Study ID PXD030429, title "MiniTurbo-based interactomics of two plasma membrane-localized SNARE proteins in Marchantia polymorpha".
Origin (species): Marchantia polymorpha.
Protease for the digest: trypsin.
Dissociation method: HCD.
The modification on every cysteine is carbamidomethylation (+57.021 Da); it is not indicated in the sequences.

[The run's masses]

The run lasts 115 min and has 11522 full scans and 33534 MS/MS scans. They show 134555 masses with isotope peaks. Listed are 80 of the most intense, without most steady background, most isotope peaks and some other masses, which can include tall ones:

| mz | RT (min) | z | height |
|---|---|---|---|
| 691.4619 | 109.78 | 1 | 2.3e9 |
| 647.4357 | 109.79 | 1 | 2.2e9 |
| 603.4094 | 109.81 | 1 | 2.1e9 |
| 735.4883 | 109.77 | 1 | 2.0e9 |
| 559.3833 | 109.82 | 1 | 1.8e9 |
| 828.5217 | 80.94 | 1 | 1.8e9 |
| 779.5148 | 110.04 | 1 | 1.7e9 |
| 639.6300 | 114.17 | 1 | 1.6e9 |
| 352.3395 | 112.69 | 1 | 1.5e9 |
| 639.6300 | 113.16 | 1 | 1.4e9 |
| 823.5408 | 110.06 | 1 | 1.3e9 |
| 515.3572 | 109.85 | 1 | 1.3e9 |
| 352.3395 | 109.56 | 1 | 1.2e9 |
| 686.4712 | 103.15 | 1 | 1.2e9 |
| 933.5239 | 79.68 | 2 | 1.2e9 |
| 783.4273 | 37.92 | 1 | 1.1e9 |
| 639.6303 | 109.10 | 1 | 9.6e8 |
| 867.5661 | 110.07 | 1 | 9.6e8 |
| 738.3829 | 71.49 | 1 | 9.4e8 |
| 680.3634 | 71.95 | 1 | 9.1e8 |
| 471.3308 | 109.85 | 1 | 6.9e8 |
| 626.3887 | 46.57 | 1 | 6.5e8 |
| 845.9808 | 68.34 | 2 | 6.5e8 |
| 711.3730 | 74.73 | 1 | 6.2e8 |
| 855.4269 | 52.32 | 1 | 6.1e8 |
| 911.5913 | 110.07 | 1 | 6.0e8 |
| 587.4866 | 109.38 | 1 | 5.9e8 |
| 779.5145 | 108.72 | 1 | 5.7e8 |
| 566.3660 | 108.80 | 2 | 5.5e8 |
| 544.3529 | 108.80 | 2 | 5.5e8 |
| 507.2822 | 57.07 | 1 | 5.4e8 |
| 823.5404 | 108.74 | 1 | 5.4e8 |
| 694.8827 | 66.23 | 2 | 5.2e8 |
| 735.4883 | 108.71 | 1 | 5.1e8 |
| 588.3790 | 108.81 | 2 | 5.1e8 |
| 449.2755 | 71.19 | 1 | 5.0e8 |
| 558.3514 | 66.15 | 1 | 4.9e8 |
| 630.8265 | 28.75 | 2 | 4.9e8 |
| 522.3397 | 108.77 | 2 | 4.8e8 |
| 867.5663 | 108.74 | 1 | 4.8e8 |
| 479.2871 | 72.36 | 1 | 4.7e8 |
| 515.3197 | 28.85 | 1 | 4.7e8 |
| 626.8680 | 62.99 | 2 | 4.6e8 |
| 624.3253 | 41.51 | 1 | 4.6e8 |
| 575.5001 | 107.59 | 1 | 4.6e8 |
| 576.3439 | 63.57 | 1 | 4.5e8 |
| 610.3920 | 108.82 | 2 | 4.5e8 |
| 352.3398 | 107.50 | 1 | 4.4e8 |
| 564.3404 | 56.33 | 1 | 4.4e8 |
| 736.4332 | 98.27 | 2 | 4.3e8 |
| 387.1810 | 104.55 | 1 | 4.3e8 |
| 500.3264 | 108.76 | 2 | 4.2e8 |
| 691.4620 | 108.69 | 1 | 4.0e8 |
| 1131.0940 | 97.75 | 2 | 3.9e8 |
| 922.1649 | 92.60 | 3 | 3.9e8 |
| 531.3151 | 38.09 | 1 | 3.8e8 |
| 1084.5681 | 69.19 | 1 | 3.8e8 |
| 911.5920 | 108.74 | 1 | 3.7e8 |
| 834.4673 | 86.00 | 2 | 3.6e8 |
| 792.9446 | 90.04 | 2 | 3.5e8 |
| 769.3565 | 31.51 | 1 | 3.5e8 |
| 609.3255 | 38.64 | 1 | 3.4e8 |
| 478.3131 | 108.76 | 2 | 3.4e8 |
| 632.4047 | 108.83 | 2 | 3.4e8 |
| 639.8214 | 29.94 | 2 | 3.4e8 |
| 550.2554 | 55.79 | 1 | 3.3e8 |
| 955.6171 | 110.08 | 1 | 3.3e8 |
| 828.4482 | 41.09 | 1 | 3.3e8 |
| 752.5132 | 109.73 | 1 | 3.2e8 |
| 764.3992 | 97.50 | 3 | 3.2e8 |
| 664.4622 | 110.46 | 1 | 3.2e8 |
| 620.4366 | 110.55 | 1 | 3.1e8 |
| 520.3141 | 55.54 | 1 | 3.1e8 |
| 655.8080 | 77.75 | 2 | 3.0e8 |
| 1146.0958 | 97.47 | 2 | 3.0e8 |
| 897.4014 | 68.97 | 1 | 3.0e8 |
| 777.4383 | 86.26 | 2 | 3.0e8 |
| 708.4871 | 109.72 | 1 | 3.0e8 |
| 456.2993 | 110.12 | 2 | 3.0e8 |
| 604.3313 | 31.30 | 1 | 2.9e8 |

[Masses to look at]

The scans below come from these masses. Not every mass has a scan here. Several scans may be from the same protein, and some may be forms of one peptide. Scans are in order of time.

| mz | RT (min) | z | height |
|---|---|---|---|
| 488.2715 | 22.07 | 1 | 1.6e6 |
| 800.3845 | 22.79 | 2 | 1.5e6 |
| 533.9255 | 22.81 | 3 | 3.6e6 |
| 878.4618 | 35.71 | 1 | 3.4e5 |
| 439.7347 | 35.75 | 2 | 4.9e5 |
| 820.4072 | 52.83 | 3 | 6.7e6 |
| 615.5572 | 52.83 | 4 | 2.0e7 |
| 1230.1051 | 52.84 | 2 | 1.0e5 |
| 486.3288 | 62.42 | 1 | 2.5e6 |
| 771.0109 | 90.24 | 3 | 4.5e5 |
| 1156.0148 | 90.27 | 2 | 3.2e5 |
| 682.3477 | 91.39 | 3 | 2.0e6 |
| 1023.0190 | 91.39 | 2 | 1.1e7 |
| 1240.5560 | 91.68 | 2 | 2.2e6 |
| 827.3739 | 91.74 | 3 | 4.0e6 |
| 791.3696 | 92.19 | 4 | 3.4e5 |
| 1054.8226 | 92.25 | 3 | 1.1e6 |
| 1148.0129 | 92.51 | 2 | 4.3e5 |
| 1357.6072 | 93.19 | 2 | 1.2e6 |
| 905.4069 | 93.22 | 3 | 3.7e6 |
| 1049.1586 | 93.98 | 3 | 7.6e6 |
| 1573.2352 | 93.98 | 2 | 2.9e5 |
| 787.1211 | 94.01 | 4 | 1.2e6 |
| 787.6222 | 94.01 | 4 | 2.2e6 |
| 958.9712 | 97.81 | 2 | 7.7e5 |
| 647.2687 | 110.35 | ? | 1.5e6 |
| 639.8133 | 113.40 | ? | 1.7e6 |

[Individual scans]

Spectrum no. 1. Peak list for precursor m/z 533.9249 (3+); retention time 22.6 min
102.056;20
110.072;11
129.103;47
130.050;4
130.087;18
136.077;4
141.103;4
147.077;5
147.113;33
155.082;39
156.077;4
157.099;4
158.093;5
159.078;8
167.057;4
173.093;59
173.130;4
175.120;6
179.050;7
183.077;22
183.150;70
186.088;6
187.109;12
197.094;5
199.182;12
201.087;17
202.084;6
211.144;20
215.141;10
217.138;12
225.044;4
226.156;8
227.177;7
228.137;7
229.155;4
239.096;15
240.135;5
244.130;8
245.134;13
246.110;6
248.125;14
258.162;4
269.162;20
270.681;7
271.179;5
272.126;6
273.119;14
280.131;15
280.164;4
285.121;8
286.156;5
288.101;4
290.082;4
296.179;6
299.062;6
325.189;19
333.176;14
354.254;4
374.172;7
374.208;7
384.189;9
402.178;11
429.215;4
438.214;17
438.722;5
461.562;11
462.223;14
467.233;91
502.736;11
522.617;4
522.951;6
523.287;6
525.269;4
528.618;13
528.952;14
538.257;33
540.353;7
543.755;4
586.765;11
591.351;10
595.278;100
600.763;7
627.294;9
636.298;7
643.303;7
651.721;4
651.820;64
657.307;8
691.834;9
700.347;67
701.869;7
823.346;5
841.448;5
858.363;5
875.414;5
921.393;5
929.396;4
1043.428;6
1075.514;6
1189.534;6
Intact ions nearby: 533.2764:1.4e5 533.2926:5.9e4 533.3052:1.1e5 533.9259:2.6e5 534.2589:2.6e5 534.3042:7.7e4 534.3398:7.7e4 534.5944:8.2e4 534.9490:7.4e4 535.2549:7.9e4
Peptide matches:
1. EAPLNAEQREEGEK (confident, 99%)
Protein: PPIase cyclophilin-type domain-containing protein (Mp_5g15470, A0AAF6BIN9)
Annotation:
ion	m/z
a1	102.06
y1-H2O	129.10
y1-NH3	130.09
y1	147.11
internal NA-CO	158.09
a2	173.09
b2-H2O	183.08
internal PL-CO	183.15
internal NA	186.09
b2	201.09
internal PL	211.14
internal LN	228.14
b3-H2O	280.13
internal PLN	325.19
y3	333.18
y7-H2O(2+)	429.22
y7(2+)	438.21
y4	462.22
y12(3+)	467.23
y8(2+)	502.74
b5	525.27
y9(2+)	538.26
y10-NH3(2+)	586.77
y10(2+)	595.28
y11-NH3(2+)	643.30
y11(2+)	651.82
y12-NH3(2+)	691.83
y12(2+)	700.35
y7	875.41
y9	1075.51
y10	1189.53

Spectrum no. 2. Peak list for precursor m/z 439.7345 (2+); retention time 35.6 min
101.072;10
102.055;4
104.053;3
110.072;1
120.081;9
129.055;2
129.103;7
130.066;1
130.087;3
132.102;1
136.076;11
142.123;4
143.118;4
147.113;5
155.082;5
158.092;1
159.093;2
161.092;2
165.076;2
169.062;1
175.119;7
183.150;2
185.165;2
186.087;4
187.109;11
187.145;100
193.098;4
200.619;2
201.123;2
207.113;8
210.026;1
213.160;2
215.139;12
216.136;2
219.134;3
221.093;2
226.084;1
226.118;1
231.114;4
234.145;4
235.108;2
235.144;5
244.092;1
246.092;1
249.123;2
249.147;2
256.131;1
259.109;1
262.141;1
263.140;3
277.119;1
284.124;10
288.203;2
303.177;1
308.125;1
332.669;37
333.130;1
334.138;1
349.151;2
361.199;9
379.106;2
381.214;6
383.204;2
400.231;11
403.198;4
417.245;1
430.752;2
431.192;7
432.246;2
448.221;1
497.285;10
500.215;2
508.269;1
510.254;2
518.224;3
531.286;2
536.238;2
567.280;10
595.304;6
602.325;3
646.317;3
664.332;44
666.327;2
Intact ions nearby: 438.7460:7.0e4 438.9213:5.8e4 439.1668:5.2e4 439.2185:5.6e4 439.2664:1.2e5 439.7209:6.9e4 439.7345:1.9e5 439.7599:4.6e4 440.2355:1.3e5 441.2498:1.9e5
Peptide matches:
1. TIPGEFSK (probable, 95%)
Protein: PPIase cyclophilin-type domain-containing protein (Mp_5g15470, A0AAF6BIN9)
Annotation:
ion	m/z
Imm-E	102.06
Imm-F	120.08
y1-H2O	129.10
y1-NH3	130.09
y1	147.11
internal PG	155.08
a2	187.15
internal FS-CO	207.11
b2	215.14
y2-H2O	216.14
y2	234.15
internal FS	235.11
internal EF-CO	249.12
internal EF-H2O	259.11
internal EF	277.12
internal PGE	284.12
y6(2+)	332.67
internal GEF	334.14
y3	381.21
internal PGEF	431.19
y4	510.25
internal PGEFS	518.22
y5	567.28
y6-H2O	646.32
y6	664.33

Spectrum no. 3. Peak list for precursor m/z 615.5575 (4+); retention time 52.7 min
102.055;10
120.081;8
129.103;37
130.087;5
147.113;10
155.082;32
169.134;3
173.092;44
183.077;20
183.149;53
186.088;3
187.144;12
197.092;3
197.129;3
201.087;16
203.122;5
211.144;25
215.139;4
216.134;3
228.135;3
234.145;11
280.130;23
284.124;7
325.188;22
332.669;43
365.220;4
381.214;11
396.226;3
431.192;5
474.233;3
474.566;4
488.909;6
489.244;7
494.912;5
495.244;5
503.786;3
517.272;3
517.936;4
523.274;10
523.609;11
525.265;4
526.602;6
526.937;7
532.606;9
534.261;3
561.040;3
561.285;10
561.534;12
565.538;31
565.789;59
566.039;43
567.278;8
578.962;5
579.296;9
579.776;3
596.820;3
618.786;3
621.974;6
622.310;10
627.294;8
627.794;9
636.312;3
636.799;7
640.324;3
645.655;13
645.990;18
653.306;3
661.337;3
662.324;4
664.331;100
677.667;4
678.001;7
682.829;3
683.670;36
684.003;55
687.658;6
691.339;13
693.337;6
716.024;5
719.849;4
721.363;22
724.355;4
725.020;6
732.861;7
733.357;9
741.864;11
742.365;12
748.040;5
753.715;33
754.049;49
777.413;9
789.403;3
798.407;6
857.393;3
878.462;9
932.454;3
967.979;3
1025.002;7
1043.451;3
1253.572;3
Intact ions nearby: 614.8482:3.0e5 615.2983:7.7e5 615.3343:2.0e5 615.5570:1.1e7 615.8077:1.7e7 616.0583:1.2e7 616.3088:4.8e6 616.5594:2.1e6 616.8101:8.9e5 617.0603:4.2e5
Compared with scan 1, this peptide measures about 859.45 Da heavier. Recurring here: that scan's b2, b5 and y1. Moved by the same mass, divided by the ion's charge: that scan's y8(2+) to 932.45 (y16(2+) here), y9(2+) to 967.98 (y17(2+) here), y10(2+) to 1025.00 (y18(2+) here), y12(3+) to 753.72 (y20(3+) here).
Peptide matches:
1. EAPLNAEQREEGEKTIPGEFSK (confident, 99%)
Protein: PPIase cyclophilin-type domain-containing protein (Mp_5g15470, A0AAF6BIN9)
Annotation:
ion	m/z
a1	102.06
Imm-F	120.08
y1-H2O	129.10
y1-NH3	130.09
y1	147.11
a2	173.09
b2-H2O	183.08
b2	201.09
y2-H2O	216.13
y2	234.15
b3-H2O	280.13
internal PGE	284.12
internal PLN	325.19
y6(2+)	332.67
y3	381.21
internal APLN	396.23
internal PGEF	431.19
y9(2+)	503.79
b5	525.27
y20(4+)	565.54
y20(4+) 13C	565.79
y20(4+) 13C2	566.04
y5	567.28
y15(3+)	578.96
y15(3+) 13C	579.30
y11(2+)	596.82
y16(3+)	621.97
y16(3+) 13C	622.31
y17(3+)	645.66
y17(3+) 13C	645.99
y12(2+)	661.34
y6	664.33
y18(3+)	683.67
y18(3+) 13C	684.00
y19(3+)	721.36
y20(3+)	753.72
y20(3+) 13C	754.05
y7	777.41
y8	878.46
y16(2+)	932.45
y17(2+)	967.98
y18(2+)	1025.00

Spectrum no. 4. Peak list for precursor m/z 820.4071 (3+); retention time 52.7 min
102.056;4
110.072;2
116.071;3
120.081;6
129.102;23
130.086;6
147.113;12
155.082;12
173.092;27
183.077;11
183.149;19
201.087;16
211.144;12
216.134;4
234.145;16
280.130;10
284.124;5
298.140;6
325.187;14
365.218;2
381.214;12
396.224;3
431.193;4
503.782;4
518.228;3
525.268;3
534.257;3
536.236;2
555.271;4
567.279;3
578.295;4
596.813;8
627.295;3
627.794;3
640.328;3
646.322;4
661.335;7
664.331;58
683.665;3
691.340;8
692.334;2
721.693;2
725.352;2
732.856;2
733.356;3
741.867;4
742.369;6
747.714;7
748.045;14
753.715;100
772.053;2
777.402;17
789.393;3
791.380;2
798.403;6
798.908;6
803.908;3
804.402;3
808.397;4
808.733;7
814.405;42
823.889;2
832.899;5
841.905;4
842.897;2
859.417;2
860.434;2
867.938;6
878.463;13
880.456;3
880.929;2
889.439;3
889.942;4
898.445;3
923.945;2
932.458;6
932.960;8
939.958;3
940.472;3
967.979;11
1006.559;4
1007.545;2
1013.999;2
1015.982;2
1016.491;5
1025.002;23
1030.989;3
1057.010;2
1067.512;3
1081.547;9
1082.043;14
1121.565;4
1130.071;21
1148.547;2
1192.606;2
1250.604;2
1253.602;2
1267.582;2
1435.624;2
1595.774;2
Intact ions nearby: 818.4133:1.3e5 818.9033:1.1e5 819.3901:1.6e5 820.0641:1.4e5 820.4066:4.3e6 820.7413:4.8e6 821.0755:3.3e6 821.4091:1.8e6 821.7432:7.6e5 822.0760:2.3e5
Same neutral mass as scan 3, at another charge and at about the same time. Shared peaks include scan 3's y8, y9(2+), y11(2+), y12(2+), y16(2+), y17(2+), y18(2+) and y20(3+).
Peptide matches:
1. EAPLNAEQREEGEKTIPGEFSK (confident, 99%)
Protein: PPIase cyclophilin-type domain-containing protein (Mp_5g15470, A0AAF6BIN9)
Annotation:
ion	m/z
a1	102.06
Imm-F	120.08
y1-H2O	129.10
y1-NH3	130.09
y1	147.11
internal PG	155.08
a2	173.09
b2-H2O	183.08
internal PL-CO	183.15
b2	201.09
internal PL	211.14
y2-H2O	216.13
y2	234.15
b3-H2O	280.13
internal PGE	284.12
b3	298.14
internal PLN	325.19
y3	381.21
internal APLN	396.22
internal PGEF	431.19
y9(2+)	503.78
internal PGEFS	518.23
b5	525.27
y5	567.28
b6-H2O	578.30
y11(2+)	596.81
y6-H2O	646.32
y12(2+)	661.34
y6	664.33
b7	725.35
y20(3+)	753.72
b14(2+)	791.38
y14(2+)	803.91
parent-H2O(3+)	814.41
b15-H2O(2+)	832.90
b15(2+)	841.91
y15-NH3(2+)	859.42
y15(2+)	867.94
y8	878.46
b16-H2O(2+)	889.44
b16-H2O(2+) 13C	889.94
b16(2+)	898.45
y16-NH3(2+)	923.95
y16(2+)	932.46
y16(2+) 13C	932.96
y17(2+)	967.98
y9	1006.56
y18-NH3(2+)	1016.49
y18(2+)	1025.00
b19-H2O(2+)	1030.99
y19(2+)	1081.55
y19(2+) 13C	1082.04
y20(2+)	1130.07
b21-NH3(2+)	1148.55
b11	1267.58

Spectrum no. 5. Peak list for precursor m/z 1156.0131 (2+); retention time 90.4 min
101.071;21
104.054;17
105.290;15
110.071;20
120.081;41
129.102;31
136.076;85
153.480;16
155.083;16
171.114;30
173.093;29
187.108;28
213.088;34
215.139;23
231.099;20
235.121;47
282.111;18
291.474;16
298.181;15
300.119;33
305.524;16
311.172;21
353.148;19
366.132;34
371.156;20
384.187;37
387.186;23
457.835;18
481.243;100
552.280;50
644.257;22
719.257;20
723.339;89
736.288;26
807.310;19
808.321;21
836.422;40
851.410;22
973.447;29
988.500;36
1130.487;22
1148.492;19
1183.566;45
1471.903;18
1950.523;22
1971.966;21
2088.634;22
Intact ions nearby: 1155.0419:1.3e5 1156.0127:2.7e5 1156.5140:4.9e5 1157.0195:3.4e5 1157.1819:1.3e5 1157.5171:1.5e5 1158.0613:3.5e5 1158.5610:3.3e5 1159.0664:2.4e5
Peptide matches:
1. YSDPDSAASSFSM(ox)LLGNAPHLD (probable, 90%)
Protein: PPIase cyclophilin-type domain-containing protein (Mp_5g15470, A0AAF6BIN9)
Annotation:
ion	m/z
Imm-M	104.05
Imm-H	110.07
Imm-F	120.08
Imm-Y	136.08
internal LG	171.11
internal DP	213.09
internal SDP	300.12
b3	366.13
internal PDSA	371.16
y3	384.19
y4	481.24
y5	552.28
y7	723.34
b7	736.29
b8	807.31
y8	836.42
y19(2+)	973.45
y11	1183.57

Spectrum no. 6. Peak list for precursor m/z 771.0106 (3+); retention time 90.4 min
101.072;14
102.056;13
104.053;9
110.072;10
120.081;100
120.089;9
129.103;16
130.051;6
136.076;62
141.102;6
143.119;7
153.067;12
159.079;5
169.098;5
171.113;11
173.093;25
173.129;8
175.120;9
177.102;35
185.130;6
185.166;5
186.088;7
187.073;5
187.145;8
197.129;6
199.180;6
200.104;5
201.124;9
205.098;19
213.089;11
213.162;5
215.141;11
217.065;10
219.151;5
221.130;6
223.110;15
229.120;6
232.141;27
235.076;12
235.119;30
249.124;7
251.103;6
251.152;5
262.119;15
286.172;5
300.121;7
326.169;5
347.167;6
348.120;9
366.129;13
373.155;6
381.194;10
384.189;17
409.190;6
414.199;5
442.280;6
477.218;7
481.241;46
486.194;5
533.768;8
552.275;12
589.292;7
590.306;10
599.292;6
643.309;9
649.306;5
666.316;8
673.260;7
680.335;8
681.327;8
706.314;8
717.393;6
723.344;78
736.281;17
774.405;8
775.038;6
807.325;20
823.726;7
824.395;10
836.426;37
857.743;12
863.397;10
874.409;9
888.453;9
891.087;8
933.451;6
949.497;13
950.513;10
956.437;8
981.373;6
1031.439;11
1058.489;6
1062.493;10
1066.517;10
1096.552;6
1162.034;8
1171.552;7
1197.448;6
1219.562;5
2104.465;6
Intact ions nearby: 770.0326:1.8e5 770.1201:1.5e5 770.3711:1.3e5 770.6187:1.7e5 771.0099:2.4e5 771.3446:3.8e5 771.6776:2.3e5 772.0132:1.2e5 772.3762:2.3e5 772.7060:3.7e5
Same neutral mass as scan 5, in a different charge state and at about the same time. Shared peaks include scan 5's b3, b7, b8, y3, y4, y5, y7 and y8.
Peptide matches:
1. YSDPDSAASSFSM(ox)LLGNAPHLD (confident, 99%)
Protein: PPIase cyclophilin-type domain-containing protein (Mp_5g15470, A0AAF6BIN9)
Annotation:
ion	m/z
Imm-M	104.05
Imm-H	110.07
Imm-F	120.08
Imm-Y	136.08
internal AP-CO	141.10
internal LG-CO	143.12
internal AP	169.10
internal LG	171.11
internal NA	186.09
internal DP	213.09
internal SM(ox)-H2O	217.07
a2	223.11
y2-H2O	229.12
internal SM(ox)	235.08
internal PH	235.12
b2	251.10
internal HL	251.15
internal SDP	300.12
b3-H2O	348.12
b3	366.13
y3	384.19
y4	481.24
y5	552.28
y6-NH3	649.31
y6	666.32
y7-NH3	706.31
y7	723.34
b7	736.28
b8	807.33
y8	836.43
y9	949.50
b10	981.37
y10	1096.55
b12-H2O	1197.45

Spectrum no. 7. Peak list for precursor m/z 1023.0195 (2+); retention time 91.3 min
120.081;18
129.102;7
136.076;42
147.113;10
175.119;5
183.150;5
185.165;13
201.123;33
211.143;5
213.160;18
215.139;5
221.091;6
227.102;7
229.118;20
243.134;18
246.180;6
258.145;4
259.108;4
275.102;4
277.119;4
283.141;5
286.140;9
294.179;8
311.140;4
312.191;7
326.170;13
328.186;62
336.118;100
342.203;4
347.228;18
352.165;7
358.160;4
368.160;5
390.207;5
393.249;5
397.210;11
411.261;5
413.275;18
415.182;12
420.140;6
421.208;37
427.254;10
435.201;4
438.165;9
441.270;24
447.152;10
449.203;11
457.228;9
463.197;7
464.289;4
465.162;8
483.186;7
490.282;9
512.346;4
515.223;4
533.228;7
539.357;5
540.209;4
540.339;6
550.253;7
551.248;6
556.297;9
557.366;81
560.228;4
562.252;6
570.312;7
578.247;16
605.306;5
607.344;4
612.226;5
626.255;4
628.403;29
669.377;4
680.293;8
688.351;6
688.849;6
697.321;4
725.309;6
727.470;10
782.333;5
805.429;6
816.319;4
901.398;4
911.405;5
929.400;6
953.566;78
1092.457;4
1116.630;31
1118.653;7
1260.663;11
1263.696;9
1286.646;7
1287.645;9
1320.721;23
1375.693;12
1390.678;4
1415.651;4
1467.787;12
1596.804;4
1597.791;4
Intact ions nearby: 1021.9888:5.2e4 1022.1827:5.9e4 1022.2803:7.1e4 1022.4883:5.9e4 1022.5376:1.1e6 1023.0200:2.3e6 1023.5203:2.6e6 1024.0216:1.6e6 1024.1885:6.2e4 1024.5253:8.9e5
Peptide matches:
1. YGDIEFGFYPEVAPITVK (confident, 99%)
Protein: PPIase cyclophilin-type domain-containing protein (Mp_5g15470, A0AAF6BIN9)
Annotation:
ion	m/z
Imm-F	120.08
y1-H2O	129.10
Imm-Y	136.08
y1	147.11
internal PI-CO	183.15
internal TV	201.12
internal PI	211.14
internal IT	215.14
b2	221.09
internal PE	227.10
internal DI	229.12
internal IE	243.13
y2	246.18
internal EF-H2O	259.11
internal EF	277.12
internal GDI	286.14
internal PIT-H2O	294.18
internal FY	311.14
internal PIT	312.19
internal PEV	326.17
b3	336.12
y3	347.23
internal FGF	352.17
internal DIE	358.16
internal GFY	368.16
internal PEVA	397.21
internal PITV	411.26
internal GDIE	415.18
a4	421.21
b4	449.20
y5-H2O	539.36
y5-NH3	540.34
a5	550.25
y5	557.37
b5-H2O	560.23
b5	578.25
internal PEVAPI	607.34
y6	628.40
a6	697.32
b6	725.31
y7	727.47
b7	782.33
b8	929.40
y9	953.57
b9	1092.46
y10	1116.63
y11	1263.70
y12	1320.72
y13	1467.79

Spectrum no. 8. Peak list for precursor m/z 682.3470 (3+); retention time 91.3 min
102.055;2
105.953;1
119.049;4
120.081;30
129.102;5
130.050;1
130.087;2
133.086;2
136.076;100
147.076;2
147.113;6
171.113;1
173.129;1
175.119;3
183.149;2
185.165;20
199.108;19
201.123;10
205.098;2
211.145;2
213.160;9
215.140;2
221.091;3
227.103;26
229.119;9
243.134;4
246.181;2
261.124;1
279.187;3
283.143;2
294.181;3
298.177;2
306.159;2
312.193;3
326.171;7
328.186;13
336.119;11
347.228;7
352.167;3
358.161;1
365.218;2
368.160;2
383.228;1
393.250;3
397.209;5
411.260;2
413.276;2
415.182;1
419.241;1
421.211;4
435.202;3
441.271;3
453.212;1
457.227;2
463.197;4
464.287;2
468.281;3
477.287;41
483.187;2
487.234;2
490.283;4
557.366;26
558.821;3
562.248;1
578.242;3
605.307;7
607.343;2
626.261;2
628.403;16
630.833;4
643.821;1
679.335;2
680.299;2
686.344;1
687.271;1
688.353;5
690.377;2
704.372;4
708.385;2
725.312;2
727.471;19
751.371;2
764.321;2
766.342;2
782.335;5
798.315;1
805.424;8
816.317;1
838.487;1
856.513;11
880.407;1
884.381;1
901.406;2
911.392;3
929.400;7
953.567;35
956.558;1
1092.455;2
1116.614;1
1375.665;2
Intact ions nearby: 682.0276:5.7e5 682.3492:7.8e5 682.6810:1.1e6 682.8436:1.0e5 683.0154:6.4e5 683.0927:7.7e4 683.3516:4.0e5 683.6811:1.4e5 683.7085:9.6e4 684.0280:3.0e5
The same neutral mass as scan 7, in a different charge state and at about the same time. Recurring here: scan 7's b8, y1, y2, y3, y5, y6, y7 and y9.
Peptide matches:
1. YGDIEFGFYPEVAPITVK (confident, 99%)
Protein: PPIase cyclophilin-type domain-containing protein (Mp_5g15470, A0AAF6BIN9)
Annotation:
ion	m/z
Imm-E	102.06
Imm-F	120.08
y1-H2O	129.10
y1-NH3	130.09
Imm-Y	136.08
y1	147.11
internal VA	171.11
internal TV-CO	173.13
internal PI-CO	183.15
internal PE-CO	199.11
internal TV	201.12
internal FG	205.10
internal PI	211.15
internal IT	215.14
b2	221.09
internal PE	227.10
internal DI	229.12
internal IE	243.13
y2	246.18
internal YP	261.12
y5(2+)	279.19
internal PIT-H2O	294.18
internal PIT	312.19
internal PEV	326.17
b3	336.12
y3	347.23
internal FGF	352.17
internal DIE	358.16
internal GFY	368.16
internal APIT	383.23
internal PEVA	397.21
internal PITV	411.26
internal GDIE	415.18
y9-H2O(2+)	468.28
y9(2+)	477.29
y5	557.37
y10(2+)	558.82
b5	578.24
internal PEVAPI	607.34
y6	628.40
b6	725.31
y7	727.47
b7-H2O	764.32
b7	782.34
y8	856.51
a8	901.41
b8-H2O	911.39
b8	929.40
y9	953.57

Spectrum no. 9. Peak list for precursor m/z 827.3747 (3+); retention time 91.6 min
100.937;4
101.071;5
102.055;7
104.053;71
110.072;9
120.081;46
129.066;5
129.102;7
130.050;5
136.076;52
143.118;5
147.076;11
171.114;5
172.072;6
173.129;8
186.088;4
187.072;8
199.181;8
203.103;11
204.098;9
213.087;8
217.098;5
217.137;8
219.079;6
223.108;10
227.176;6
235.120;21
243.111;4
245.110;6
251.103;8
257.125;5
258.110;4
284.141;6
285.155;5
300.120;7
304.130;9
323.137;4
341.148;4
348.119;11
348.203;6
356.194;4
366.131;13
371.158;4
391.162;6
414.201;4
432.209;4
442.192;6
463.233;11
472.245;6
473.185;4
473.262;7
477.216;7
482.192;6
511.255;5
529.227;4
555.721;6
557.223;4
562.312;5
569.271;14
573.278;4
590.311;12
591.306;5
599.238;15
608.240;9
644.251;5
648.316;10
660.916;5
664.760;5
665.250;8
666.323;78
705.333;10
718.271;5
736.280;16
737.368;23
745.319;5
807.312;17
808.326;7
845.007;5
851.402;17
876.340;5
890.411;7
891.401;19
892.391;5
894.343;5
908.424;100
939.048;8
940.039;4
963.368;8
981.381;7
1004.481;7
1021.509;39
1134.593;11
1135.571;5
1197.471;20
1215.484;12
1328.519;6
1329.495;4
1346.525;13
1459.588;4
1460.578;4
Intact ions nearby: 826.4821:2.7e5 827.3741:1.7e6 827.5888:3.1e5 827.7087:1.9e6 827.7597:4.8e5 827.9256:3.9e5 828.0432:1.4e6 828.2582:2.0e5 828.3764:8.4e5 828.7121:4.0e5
Compared with scan 5, this peptide measures about 169.09 Da heavier. Shared peaks include scan 5's b3, b7 and b8.
Peptide matches:
1. YSDPDSAASSFSMLLGNAPHLDGQ (confident, 99%)
Protein: PPIase cyclophilin-type domain-containing protein (Mp_5g15470, A0AAF6BIN9)
Annotation:
ion	m/z
Imm-Q	101.07
Imm-M	104.05
Imm-H	110.07
Imm-F	120.08
y1-H2O	129.07
y1-NH3	130.05
Imm-Y	136.08
internal LG-CO	143.12
y1	147.08
internal LG	171.11
internal GN	172.07
y2-H2O	186.09
y2-NH3	187.07
internal LL-CO	199.18
y2	204.10
internal DP	213.09
internal SM	219.08
a2	223.11
internal LL	227.18
internal PH	235.12
internal GNA	243.11
b2	251.10
internal LGN	285.16
internal SDP	300.12
b3-H2O	348.12
internal PHL	348.20
internal LGNA	356.19
b3	366.13
internal PDSA	371.16
y4-H2O	414.20
y4	432.21
internal PDSAA	442.19
internal PHLD	463.23
y10(2+)	511.26
internal PDSAAS	529.23
y5	569.27
y6-H2O	648.32
b6	665.25
y6	666.32
b7-H2O	718.27
b7	736.28
b8	807.31
y8	851.40
b9-H2O	876.34
y9-H2O	890.41
y9-NH3	891.40
b9	894.34
y9	908.42
b10-H2O	963.37
b10	981.38
y10-NH3	1004.48
y10	1021.51
y11	1134.59
b12-H2O	1197.47
b12	1215.48
b13-H2O	1328.52
b13	1346.53

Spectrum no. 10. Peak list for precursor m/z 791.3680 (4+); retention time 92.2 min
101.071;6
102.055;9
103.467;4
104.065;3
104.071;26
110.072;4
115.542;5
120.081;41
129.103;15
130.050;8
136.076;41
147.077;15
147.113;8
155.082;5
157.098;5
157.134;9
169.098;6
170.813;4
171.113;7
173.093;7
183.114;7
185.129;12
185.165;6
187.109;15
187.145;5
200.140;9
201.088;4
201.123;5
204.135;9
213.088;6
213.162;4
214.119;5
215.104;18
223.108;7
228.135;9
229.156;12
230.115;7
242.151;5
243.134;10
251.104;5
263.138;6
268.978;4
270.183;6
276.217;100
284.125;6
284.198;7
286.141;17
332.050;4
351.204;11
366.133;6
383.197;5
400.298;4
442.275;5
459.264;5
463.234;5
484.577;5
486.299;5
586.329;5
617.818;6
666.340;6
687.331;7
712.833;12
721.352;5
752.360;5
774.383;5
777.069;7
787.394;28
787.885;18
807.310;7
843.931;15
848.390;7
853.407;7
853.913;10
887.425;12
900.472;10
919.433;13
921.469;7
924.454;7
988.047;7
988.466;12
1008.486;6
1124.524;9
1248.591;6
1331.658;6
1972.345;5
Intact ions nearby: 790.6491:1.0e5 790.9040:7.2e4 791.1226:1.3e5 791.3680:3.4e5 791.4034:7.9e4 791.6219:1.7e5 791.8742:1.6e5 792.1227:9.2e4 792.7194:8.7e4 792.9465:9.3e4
Peptide matches:
1. YSDPDSAASSFSM(ox)LLGNAPHLDGQYAVFGK as its M+1 isotope (probable, 90%)
Protein: PPIase cyclophilin-type domain-containing protein (Mp_5g15470, A0AAF6BIN9)
Annotation:
ion	m/z
Imm-Q	101.07
Imm-H	110.07
Imm-F	120.08
y1-H2O	129.10
Imm-Y	136.08
y1	147.11
y2-NH3	187.11
y2	204.14
a2	223.11
internal SAA	230.12
b2	251.10
internal LLG	284.20
internal LDG	286.14
y3	351.20
b3	366.13
internal PHLD	463.23
y11(2+)	617.82
y12(2+)	666.34
y15(2+)	787.39
b8	807.31
y16(2+)	843.93
y17(2+)	900.47
y19-H2O(2+)	1008.49
y12	1331.66

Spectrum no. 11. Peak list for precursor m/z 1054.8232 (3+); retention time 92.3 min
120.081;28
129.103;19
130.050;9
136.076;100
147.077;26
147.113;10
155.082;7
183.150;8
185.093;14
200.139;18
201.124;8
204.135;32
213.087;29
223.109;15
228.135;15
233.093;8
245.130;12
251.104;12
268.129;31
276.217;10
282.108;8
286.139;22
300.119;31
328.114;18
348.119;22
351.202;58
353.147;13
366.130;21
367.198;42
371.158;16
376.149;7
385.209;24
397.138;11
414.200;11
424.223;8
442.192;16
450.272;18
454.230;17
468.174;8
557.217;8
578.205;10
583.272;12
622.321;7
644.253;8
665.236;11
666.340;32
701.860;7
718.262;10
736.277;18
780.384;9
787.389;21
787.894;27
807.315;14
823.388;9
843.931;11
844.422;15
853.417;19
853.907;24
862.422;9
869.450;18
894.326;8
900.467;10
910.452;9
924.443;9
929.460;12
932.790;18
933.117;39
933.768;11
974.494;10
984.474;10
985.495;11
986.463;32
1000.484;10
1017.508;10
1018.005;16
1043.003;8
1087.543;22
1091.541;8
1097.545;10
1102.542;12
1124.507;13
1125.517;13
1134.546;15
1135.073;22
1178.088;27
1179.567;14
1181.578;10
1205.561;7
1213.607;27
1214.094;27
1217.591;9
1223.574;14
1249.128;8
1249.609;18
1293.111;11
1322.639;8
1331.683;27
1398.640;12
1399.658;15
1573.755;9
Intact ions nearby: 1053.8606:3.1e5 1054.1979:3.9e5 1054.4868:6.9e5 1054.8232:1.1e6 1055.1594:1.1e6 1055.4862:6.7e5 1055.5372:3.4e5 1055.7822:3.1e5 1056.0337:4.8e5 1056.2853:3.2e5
Peptide matches:
1. YSDPDSAASSFSM(ox)LLGNAPHLDGQYAVFGK as its M+1 isotope (confident, 99%)
Protein: PPIase cyclophilin-type domain-containing protein (Mp_5g15470, A0AAF6BIN9)
Annotation:
ion	m/z
Imm-F	120.08
y1-H2O	129.10
Imm-Y	136.08
y1	147.11
y2	204.14
a2	223.11
b2-H2O	233.09
b2	251.10
internal SDP-H2O	282.11
internal LDG	286.14
internal SDP	300.12
internal DPD	328.11
b3-H2O	348.12
y3	351.20
b3	366.13
internal PDSA	371.16
internal LDGQ	414.20
internal PDSAA	442.19
y4	450.27
b5	578.21
b6	665.24
y12(2+)	666.34
y13(2+)	701.86
b7-H2O	718.26
b7	736.28
y15(2+)	787.39
y15(2+) 13C	787.89
b8	807.32
y16(2+)	843.93
y8	869.45
y17(2+)	900.47
y9	984.47
y19(2+)	1017.51
y19(2+) 13C	1018.01
y10	1097.55
y21(2+)	1134.55
y22(2+)	1178.09
y23(2+)	1213.61
y11-NH3	1217.59
y24(2+)	1249.13
y12	1331.68
y15	1573.76

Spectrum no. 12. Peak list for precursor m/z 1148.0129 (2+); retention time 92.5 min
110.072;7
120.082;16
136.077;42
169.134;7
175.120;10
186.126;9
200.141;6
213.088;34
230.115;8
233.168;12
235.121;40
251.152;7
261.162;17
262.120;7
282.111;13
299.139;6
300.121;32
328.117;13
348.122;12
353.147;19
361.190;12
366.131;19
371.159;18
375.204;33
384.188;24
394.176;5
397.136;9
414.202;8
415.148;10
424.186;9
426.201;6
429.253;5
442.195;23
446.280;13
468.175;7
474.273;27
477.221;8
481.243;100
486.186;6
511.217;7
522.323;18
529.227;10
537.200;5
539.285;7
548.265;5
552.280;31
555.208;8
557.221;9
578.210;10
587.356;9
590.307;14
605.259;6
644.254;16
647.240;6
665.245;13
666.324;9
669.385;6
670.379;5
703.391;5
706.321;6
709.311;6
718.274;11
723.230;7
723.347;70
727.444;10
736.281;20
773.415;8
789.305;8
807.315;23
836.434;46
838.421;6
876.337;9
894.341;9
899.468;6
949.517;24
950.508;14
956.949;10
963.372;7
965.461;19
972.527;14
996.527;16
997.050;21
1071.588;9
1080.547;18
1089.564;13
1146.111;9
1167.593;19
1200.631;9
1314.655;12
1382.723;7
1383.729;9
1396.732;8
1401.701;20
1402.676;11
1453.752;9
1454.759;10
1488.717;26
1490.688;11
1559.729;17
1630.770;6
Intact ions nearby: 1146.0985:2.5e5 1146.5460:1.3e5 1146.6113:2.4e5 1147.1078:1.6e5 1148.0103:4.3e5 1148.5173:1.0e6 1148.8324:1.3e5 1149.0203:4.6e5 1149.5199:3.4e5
Against scan 6, the neutral mass is about 16.00 Da lighter. The peaks in common include that scan's b8, y3, y4, y5, y6, y7, y8 and y9. Moved by the same mass: scan 6's y10 to 1080.55.
Peptide matches:
1. YSDPDSAASSFSMLLGNAPHLD (confident, 99%)
Protein: PPIase cyclophilin-type domain-containing protein (Mp_5g15470, A0AAF6BIN9)
Annotation:
ion	m/z
Imm-H	110.07
Imm-F	120.08
Imm-Y	136.08
internal DP	213.09
internal SAA	230.12
internal PH	235.12
internal HL	251.15
internal SDP-H2O	282.11
internal SDP	300.12
internal DPD	328.12
b3-H2O	348.12
b3	366.13
internal PDSA	371.16
y3	384.19
internal SDPD	415.15
internal PDSAA	442.20
y4	481.24
internal PDSAAS	529.23
y5	552.28
b5	578.21
b6-H2O	647.24
b6	665.25
y6	666.32
y7-NH3	706.32
b7-H2O	718.27
y7	723.35
b7	736.28
b8-H2O	789.31
b8	807.32
y8	836.43
b9-H2O	876.34
b9	894.34
y9	949.52
y19-NH3(2+)	956.95
b10-H2O	963.37
y19(2+)	965.46
y10	1080.55
y11	1167.59
y12	1314.66
y13	1401.70
y14	1488.72
y15	1559.73
y16	1630.77

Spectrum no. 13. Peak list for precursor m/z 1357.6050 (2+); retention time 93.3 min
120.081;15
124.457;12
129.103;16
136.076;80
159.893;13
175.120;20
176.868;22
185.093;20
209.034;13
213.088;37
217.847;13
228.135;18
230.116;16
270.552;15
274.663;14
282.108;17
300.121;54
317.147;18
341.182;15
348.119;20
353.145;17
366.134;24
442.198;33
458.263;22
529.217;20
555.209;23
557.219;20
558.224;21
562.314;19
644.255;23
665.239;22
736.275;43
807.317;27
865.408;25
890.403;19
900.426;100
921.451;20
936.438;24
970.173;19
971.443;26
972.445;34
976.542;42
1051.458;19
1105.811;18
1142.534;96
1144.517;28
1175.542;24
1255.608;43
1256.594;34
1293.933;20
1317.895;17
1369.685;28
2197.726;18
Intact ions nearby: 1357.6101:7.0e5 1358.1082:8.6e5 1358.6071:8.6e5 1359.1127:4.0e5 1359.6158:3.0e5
Compared with scan 9, the neutral mass is about 234.09 Da heavier. Recurring here: that scan's b3, b6, b7 and b8. Shifted by that mass: scan 9's y6 to 900.43 (y8 here), y9 to 1142.53 (y11 here), y10 to 1255.61 (y12 here).
Peptide matches:
1. YSDPDSAASSFSMLLGNAPHLDGQYA (probable, 90%)
Protein: PPIase cyclophilin-type domain-containing protein (Mp_5g15470, A0AAF6BIN9)
Annotation:
ion	m/z
Imm-F	120.08
Imm-Y	136.08
internal SAA	230.12
internal SDP-H2O	282.11
internal SDP	300.12
internal SAAS	317.15
b3-H2O	348.12
b3	366.13
b6	665.24
b7	736.28
b8	807.32
y8	900.43
y9	971.44
y11	1142.53
y12	1255.61

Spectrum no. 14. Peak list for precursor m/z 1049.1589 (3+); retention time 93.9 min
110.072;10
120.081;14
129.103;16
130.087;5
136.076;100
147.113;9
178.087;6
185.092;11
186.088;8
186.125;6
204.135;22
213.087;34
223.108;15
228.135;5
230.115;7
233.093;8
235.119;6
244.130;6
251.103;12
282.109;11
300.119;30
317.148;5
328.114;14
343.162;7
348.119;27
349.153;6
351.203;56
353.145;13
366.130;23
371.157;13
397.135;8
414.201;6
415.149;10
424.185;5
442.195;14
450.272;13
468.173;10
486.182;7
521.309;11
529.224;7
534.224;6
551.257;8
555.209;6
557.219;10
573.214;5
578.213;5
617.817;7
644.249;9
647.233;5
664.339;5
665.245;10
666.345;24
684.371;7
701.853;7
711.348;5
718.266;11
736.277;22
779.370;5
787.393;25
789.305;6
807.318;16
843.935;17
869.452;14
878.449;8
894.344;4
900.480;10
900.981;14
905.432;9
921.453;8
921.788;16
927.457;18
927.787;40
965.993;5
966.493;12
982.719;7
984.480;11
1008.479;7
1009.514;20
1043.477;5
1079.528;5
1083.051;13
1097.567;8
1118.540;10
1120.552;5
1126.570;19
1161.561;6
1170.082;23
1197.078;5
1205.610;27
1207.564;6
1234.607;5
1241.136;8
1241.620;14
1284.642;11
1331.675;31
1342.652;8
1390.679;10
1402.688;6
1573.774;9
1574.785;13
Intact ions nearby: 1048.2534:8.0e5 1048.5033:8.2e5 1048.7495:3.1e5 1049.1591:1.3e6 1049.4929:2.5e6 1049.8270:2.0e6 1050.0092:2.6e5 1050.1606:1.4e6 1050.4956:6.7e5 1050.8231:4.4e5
Compared with scan 13, the neutral mass is about 431.26 Da heavier. Recurring here: that scan's b3, b6, b7 and b8. Moved by the same mass: scan 13's y8 to 1331.68 (y12 here), y11 to 1573.77 (y15 here).
Peptide matches:
1. YSDPDSAASSFSMLLGNAPHLDGQYAVFGK (confident, 99%)
Protein: PPIase cyclophilin-type domain-containing protein (Mp_5g15470, A0AAF6BIN9)
Annotation:
ion	m/z
Imm-H	110.07
Imm-F	120.08
y1-H2O	129.10
y1-NH3	130.09
Imm-Y	136.08
y1	147.11
internal DP-CO	185.09
internal NA	186.09
y2-H2O	186.13
y2	204.14
internal DP	213.09
a2	223.11
internal SAA	230.12
b2-H2O	233.09
internal PH	235.12
b2	251.10
internal SDP-H2O	282.11
internal SDP	300.12
internal SAAS	317.15
internal DPD	328.11
b3-H2O	348.12
internal GQY	349.15
y3	351.20
b3	366.13
internal PDSA	371.16
internal LDGQ	414.20
internal SDPD	415.15
internal PDSAA	442.20
y4	450.27
y5	521.31
internal PDSAAS	529.22
b5	578.21
y11(2+)	617.82
b6-H2O	647.23
b6	665.25
y12(2+)	666.35
y6	684.37
y13(2+)	701.85
b7-H2O	718.27
b7	736.28
y15(2+)	787.39
b8-H2O	789.31
b8	807.32
y16(2+)	843.94
y8	869.45
b9	894.34
y17(2+)	900.48
y17(2+) 13C	900.98
y27(3+)	927.46
y27(3+) 13C	927.79
y18(2+)	965.99
y9	984.48
y19(2+)	1009.51
parent-NH3(3+)	1043.48
y20(2+)	1083.05
y10	1097.57
y21(2+)	1126.57
y22-NH3(2+)	1161.56
y22(2+)	1170.08
y23-NH3(2+)	1197.08
y23(2+)	1205.61
y11	1234.61
y24(2+)	1241.14
y25(2+)	1284.64
y12	1331.68
y27(2+)	1390.68
y15	1573.77
y15 13C	1574.79

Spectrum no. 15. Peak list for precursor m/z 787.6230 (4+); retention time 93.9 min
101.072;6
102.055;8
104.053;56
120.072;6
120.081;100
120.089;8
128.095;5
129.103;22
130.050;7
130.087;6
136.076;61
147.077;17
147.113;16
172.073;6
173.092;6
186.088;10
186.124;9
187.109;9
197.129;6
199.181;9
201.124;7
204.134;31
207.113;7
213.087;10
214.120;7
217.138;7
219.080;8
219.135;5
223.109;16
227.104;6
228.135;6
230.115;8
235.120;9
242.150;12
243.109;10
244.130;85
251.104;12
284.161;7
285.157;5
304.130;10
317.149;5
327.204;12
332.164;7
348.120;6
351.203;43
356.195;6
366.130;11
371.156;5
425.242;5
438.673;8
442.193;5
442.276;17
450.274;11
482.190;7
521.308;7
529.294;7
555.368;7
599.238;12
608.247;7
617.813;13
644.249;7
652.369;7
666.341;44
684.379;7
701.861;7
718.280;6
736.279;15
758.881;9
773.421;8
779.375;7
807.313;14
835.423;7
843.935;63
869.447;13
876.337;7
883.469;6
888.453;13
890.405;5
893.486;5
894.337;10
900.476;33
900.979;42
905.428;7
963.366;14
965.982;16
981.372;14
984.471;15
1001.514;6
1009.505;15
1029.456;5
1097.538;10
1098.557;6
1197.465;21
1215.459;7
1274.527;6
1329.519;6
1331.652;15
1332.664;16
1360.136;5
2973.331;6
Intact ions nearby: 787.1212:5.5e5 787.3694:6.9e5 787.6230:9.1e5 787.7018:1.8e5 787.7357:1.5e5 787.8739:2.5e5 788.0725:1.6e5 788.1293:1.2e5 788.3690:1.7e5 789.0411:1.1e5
Peptide matches:
1. YSDPDSAASSFSMLLGNAPHLDGQYAVFGK as its M+2 isotope (confident, 99%)
Protein: PPIase cyclophilin-type domain-containing protein (Mp_5g15470, A0AAF6BIN9)
Annotation:
ion	m/z
Imm-Q	101.07
Imm-M	104.05
Imm-F	120.08
y1-H2O	129.10
y1-NH3	130.09
Imm-Y	136.08
y1	147.11
internal GN	172.07
internal NA	186.09
y2-H2O	186.12
y2-NH3	187.11
y2	204.13
internal DP	213.09
internal SM	219.08
a2	223.11
internal SAA	230.12
internal PH	235.12
internal GNA	243.11
b2	251.10
internal LGN	285.16
internal SML	332.16
b3-H2O	348.12
y3	351.20
internal LGNA	356.20
b3	366.13
internal PDSA	371.16
internal PDSAA	442.19
y4	450.27
y5	521.31
y11(2+)	617.81
y12(2+)	666.34
y6	684.38
y13(2+)	701.86
b7-H2O	718.28
b7	736.28
y14(2+)	758.88
b8	807.31
y16-NH3(2+)	835.42
y16(2+)	843.94
y8	869.45
b9-H2O	876.34
b9	894.34
y17(2+)	900.48
y17(2+) 13C	900.98
b10-H2O	963.37
y18(2+)	965.98
b10	981.37
y9	984.47
y19(2+)	1009.51
b12-H2O	1197.47
b12	1215.46
y12	1331.65
y12 13C	1332.66

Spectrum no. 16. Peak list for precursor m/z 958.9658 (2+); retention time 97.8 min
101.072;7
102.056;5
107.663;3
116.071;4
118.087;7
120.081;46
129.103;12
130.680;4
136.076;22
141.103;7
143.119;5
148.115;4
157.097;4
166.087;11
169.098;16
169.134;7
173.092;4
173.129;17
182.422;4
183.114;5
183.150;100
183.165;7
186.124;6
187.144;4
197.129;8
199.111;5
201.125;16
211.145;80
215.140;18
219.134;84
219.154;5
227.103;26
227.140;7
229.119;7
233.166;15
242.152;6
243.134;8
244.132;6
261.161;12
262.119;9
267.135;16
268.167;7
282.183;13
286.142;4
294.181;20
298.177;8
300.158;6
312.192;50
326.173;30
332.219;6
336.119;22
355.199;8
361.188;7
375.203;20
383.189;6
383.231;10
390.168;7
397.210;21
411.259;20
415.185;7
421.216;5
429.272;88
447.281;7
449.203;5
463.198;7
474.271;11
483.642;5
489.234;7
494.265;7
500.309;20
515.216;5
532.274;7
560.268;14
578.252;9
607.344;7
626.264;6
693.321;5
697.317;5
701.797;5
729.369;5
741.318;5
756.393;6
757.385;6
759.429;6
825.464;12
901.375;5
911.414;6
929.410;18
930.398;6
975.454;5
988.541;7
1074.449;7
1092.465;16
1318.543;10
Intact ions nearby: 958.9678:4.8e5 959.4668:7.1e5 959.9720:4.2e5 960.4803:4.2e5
Against scan 8, the neutral mass is about 128.10 Da lighter. Shared peaks include that scan's b3, b5 and b8. Moved by the same mass: scan 8's y5 to 429.27 (y4 here), y6 to 500.31 (y5 here), y9 to 825.46 (y8 here).
Peptide matches:
1. YGDIEFGFYPEVAPITV (confident, 99%)
Protein: PPIase cyclophilin-type domain-containing protein (Mp_5g15470, A0AAF6BIN9)
Annotation:
ion	m/z
Imm-E	102.06
y1	118.09
Imm-F	120.08
Imm-Y	136.08
y2-H2O	201.13
y2	219.13
internal VAP	268.17
internal API	282.18
internal GDI	286.14
internal PIT-H2O	294.18
internal EVA	300.16
internal PIT	312.19
internal PEV	326.17
y3	332.22
b3	336.12
internal APIT	383.23
internal YPE	390.17
internal PEVA	397.21
y4-H2O	411.26
internal GDIE	415.19
y4	429.27
b4	449.20
internal YPEV	489.23
internal PEVAP	494.27
y5	500.31
b5	578.25
internal PEVAPI	607.34
y8	825.46
b8	929.41
y9	988.54
b9-H2O	1074.45
b9	1092.47
b11	1318.54

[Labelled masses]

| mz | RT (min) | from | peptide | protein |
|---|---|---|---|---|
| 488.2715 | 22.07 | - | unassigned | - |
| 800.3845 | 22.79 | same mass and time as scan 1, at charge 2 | EAPLNAEQREEGEK | PPIase cyclophilin-type domain-containing protein (A0AAF6BIN9) |
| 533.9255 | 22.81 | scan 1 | EAPLNAEQREEGEK | PPIase cyclophilin-type domain-containing protein (A0AAF6BIN9) |
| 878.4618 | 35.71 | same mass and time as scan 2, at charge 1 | TIPGEFSK | PPIase cyclophilin-type domain-containing protein (A0AAF6BIN9) |
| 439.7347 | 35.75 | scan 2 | TIPGEFSK | PPIase cyclophilin-type domain-containing protein (A0AAF6BIN9) |
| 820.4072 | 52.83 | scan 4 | EAPLNAEQREEGEKTIPGEFSK | PPIase cyclophilin-type domain-containing protein (A0AAF6BIN9) |
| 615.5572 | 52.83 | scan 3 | EAPLNAEQREEGEKTIPGEFSK | PPIase cyclophilin-type domain-containing protein (A0AAF6BIN9) |
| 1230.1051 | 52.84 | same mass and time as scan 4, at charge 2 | EAPLNAEQREEGEKTIPGEFSK | PPIase cyclophilin-type domain-containing protein (A0AAF6BIN9) |
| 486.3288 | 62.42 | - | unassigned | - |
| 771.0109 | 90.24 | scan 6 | YSDPDSAASSFSM(ox)LLGNAPHLD | PPIase cyclophilin-type domain-containing protein (A0AAF6BIN9) |
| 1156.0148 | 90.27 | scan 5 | YSDPDSAASSFSM(ox)LLGNAPHLD | PPIase cyclophilin-type domain-containing protein (A0AAF6BIN9) |
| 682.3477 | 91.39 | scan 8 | YGDIEFGFYPEVAPITVK | PPIase cyclophilin-type domain-containing protein (A0AAF6BIN9) |
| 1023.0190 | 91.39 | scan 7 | YGDIEFGFYPEVAPITVK | PPIase cyclophilin-type domain-containing protein (A0AAF6BIN9) |
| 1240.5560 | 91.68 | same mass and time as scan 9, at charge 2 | YSDPDSAASSFSMLLGNAPHLDGQ | PPIase cyclophilin-type domain-containing protein (A0AAF6BIN9) |
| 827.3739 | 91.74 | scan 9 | YSDPDSAASSFSMLLGNAPHLDGQ | PPIase cyclophilin-type domain-containing protein (A0AAF6BIN9) |
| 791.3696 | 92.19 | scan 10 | YSDPDSAASSFSM(ox)LLGNAPHLDGQYAVFGK as its M+1 isotope | PPIase cyclophilin-type domain-containing protein (A0AAF6BIN9) |
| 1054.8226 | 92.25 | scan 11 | YSDPDSAASSFSM(ox)LLGNAPHLDGQYAVFGK as its M+1 isotope | PPIase cyclophilin-type domain-containing protein (A0AAF6BIN9) |
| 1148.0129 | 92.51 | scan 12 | YSDPDSAASSFSMLLGNAPHLD | PPIase cyclophilin-type domain-containing protein (A0AAF6BIN9) |
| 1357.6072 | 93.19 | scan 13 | YSDPDSAASSFSMLLGNAPHLDGQYA | PPIase cyclophilin-type domain-containing protein (A0AAF6BIN9) |
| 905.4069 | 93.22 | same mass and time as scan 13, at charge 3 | YSDPDSAASSFSMLLGNAPHLDGQYA | PPIase cyclophilin-type domain-containing protein (A0AAF6BIN9) |
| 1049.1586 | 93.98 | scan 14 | YSDPDSAASSFSMLLGNAPHLDGQYAVFGK | PPIase cyclophilin-type domain-containing protein (A0AAF6BIN9) |
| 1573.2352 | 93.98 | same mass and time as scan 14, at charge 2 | YSDPDSAASSFSMLLGNAPHLDGQYAVFGK | PPIase cyclophilin-type domain-containing protein (A0AAF6BIN9) |
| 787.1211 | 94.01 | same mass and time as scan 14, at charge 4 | YSDPDSAASSFSMLLGNAPHLDGQYAVFGK | PPIase cyclophilin-type domain-containing protein (A0AAF6BIN9) |
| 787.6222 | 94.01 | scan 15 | YSDPDSAASSFSMLLGNAPHLDGQYAVFGK as its M+2 isotope | PPIase cyclophilin-type domain-containing protein (A0AAF6BIN9) |
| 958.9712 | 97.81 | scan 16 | YGDIEFGFYPEVAPITV | PPIase cyclophilin-type domain-containing protein (A0AAF6BIN9) |
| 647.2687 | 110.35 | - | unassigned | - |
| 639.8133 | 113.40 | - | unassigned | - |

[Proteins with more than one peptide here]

- Scans 1, 2, 3, 4, 5, 6, 7, 8, 9, 10, 11, 12, 13, 14, 15 and 16: 9 peptides of PPIase cyclophilin-type domain-containing protein (Mp_5g15470, A0AAF6BIN9). These scans cover residues 46-63, 98-119 and 132-161 of its 237 residues.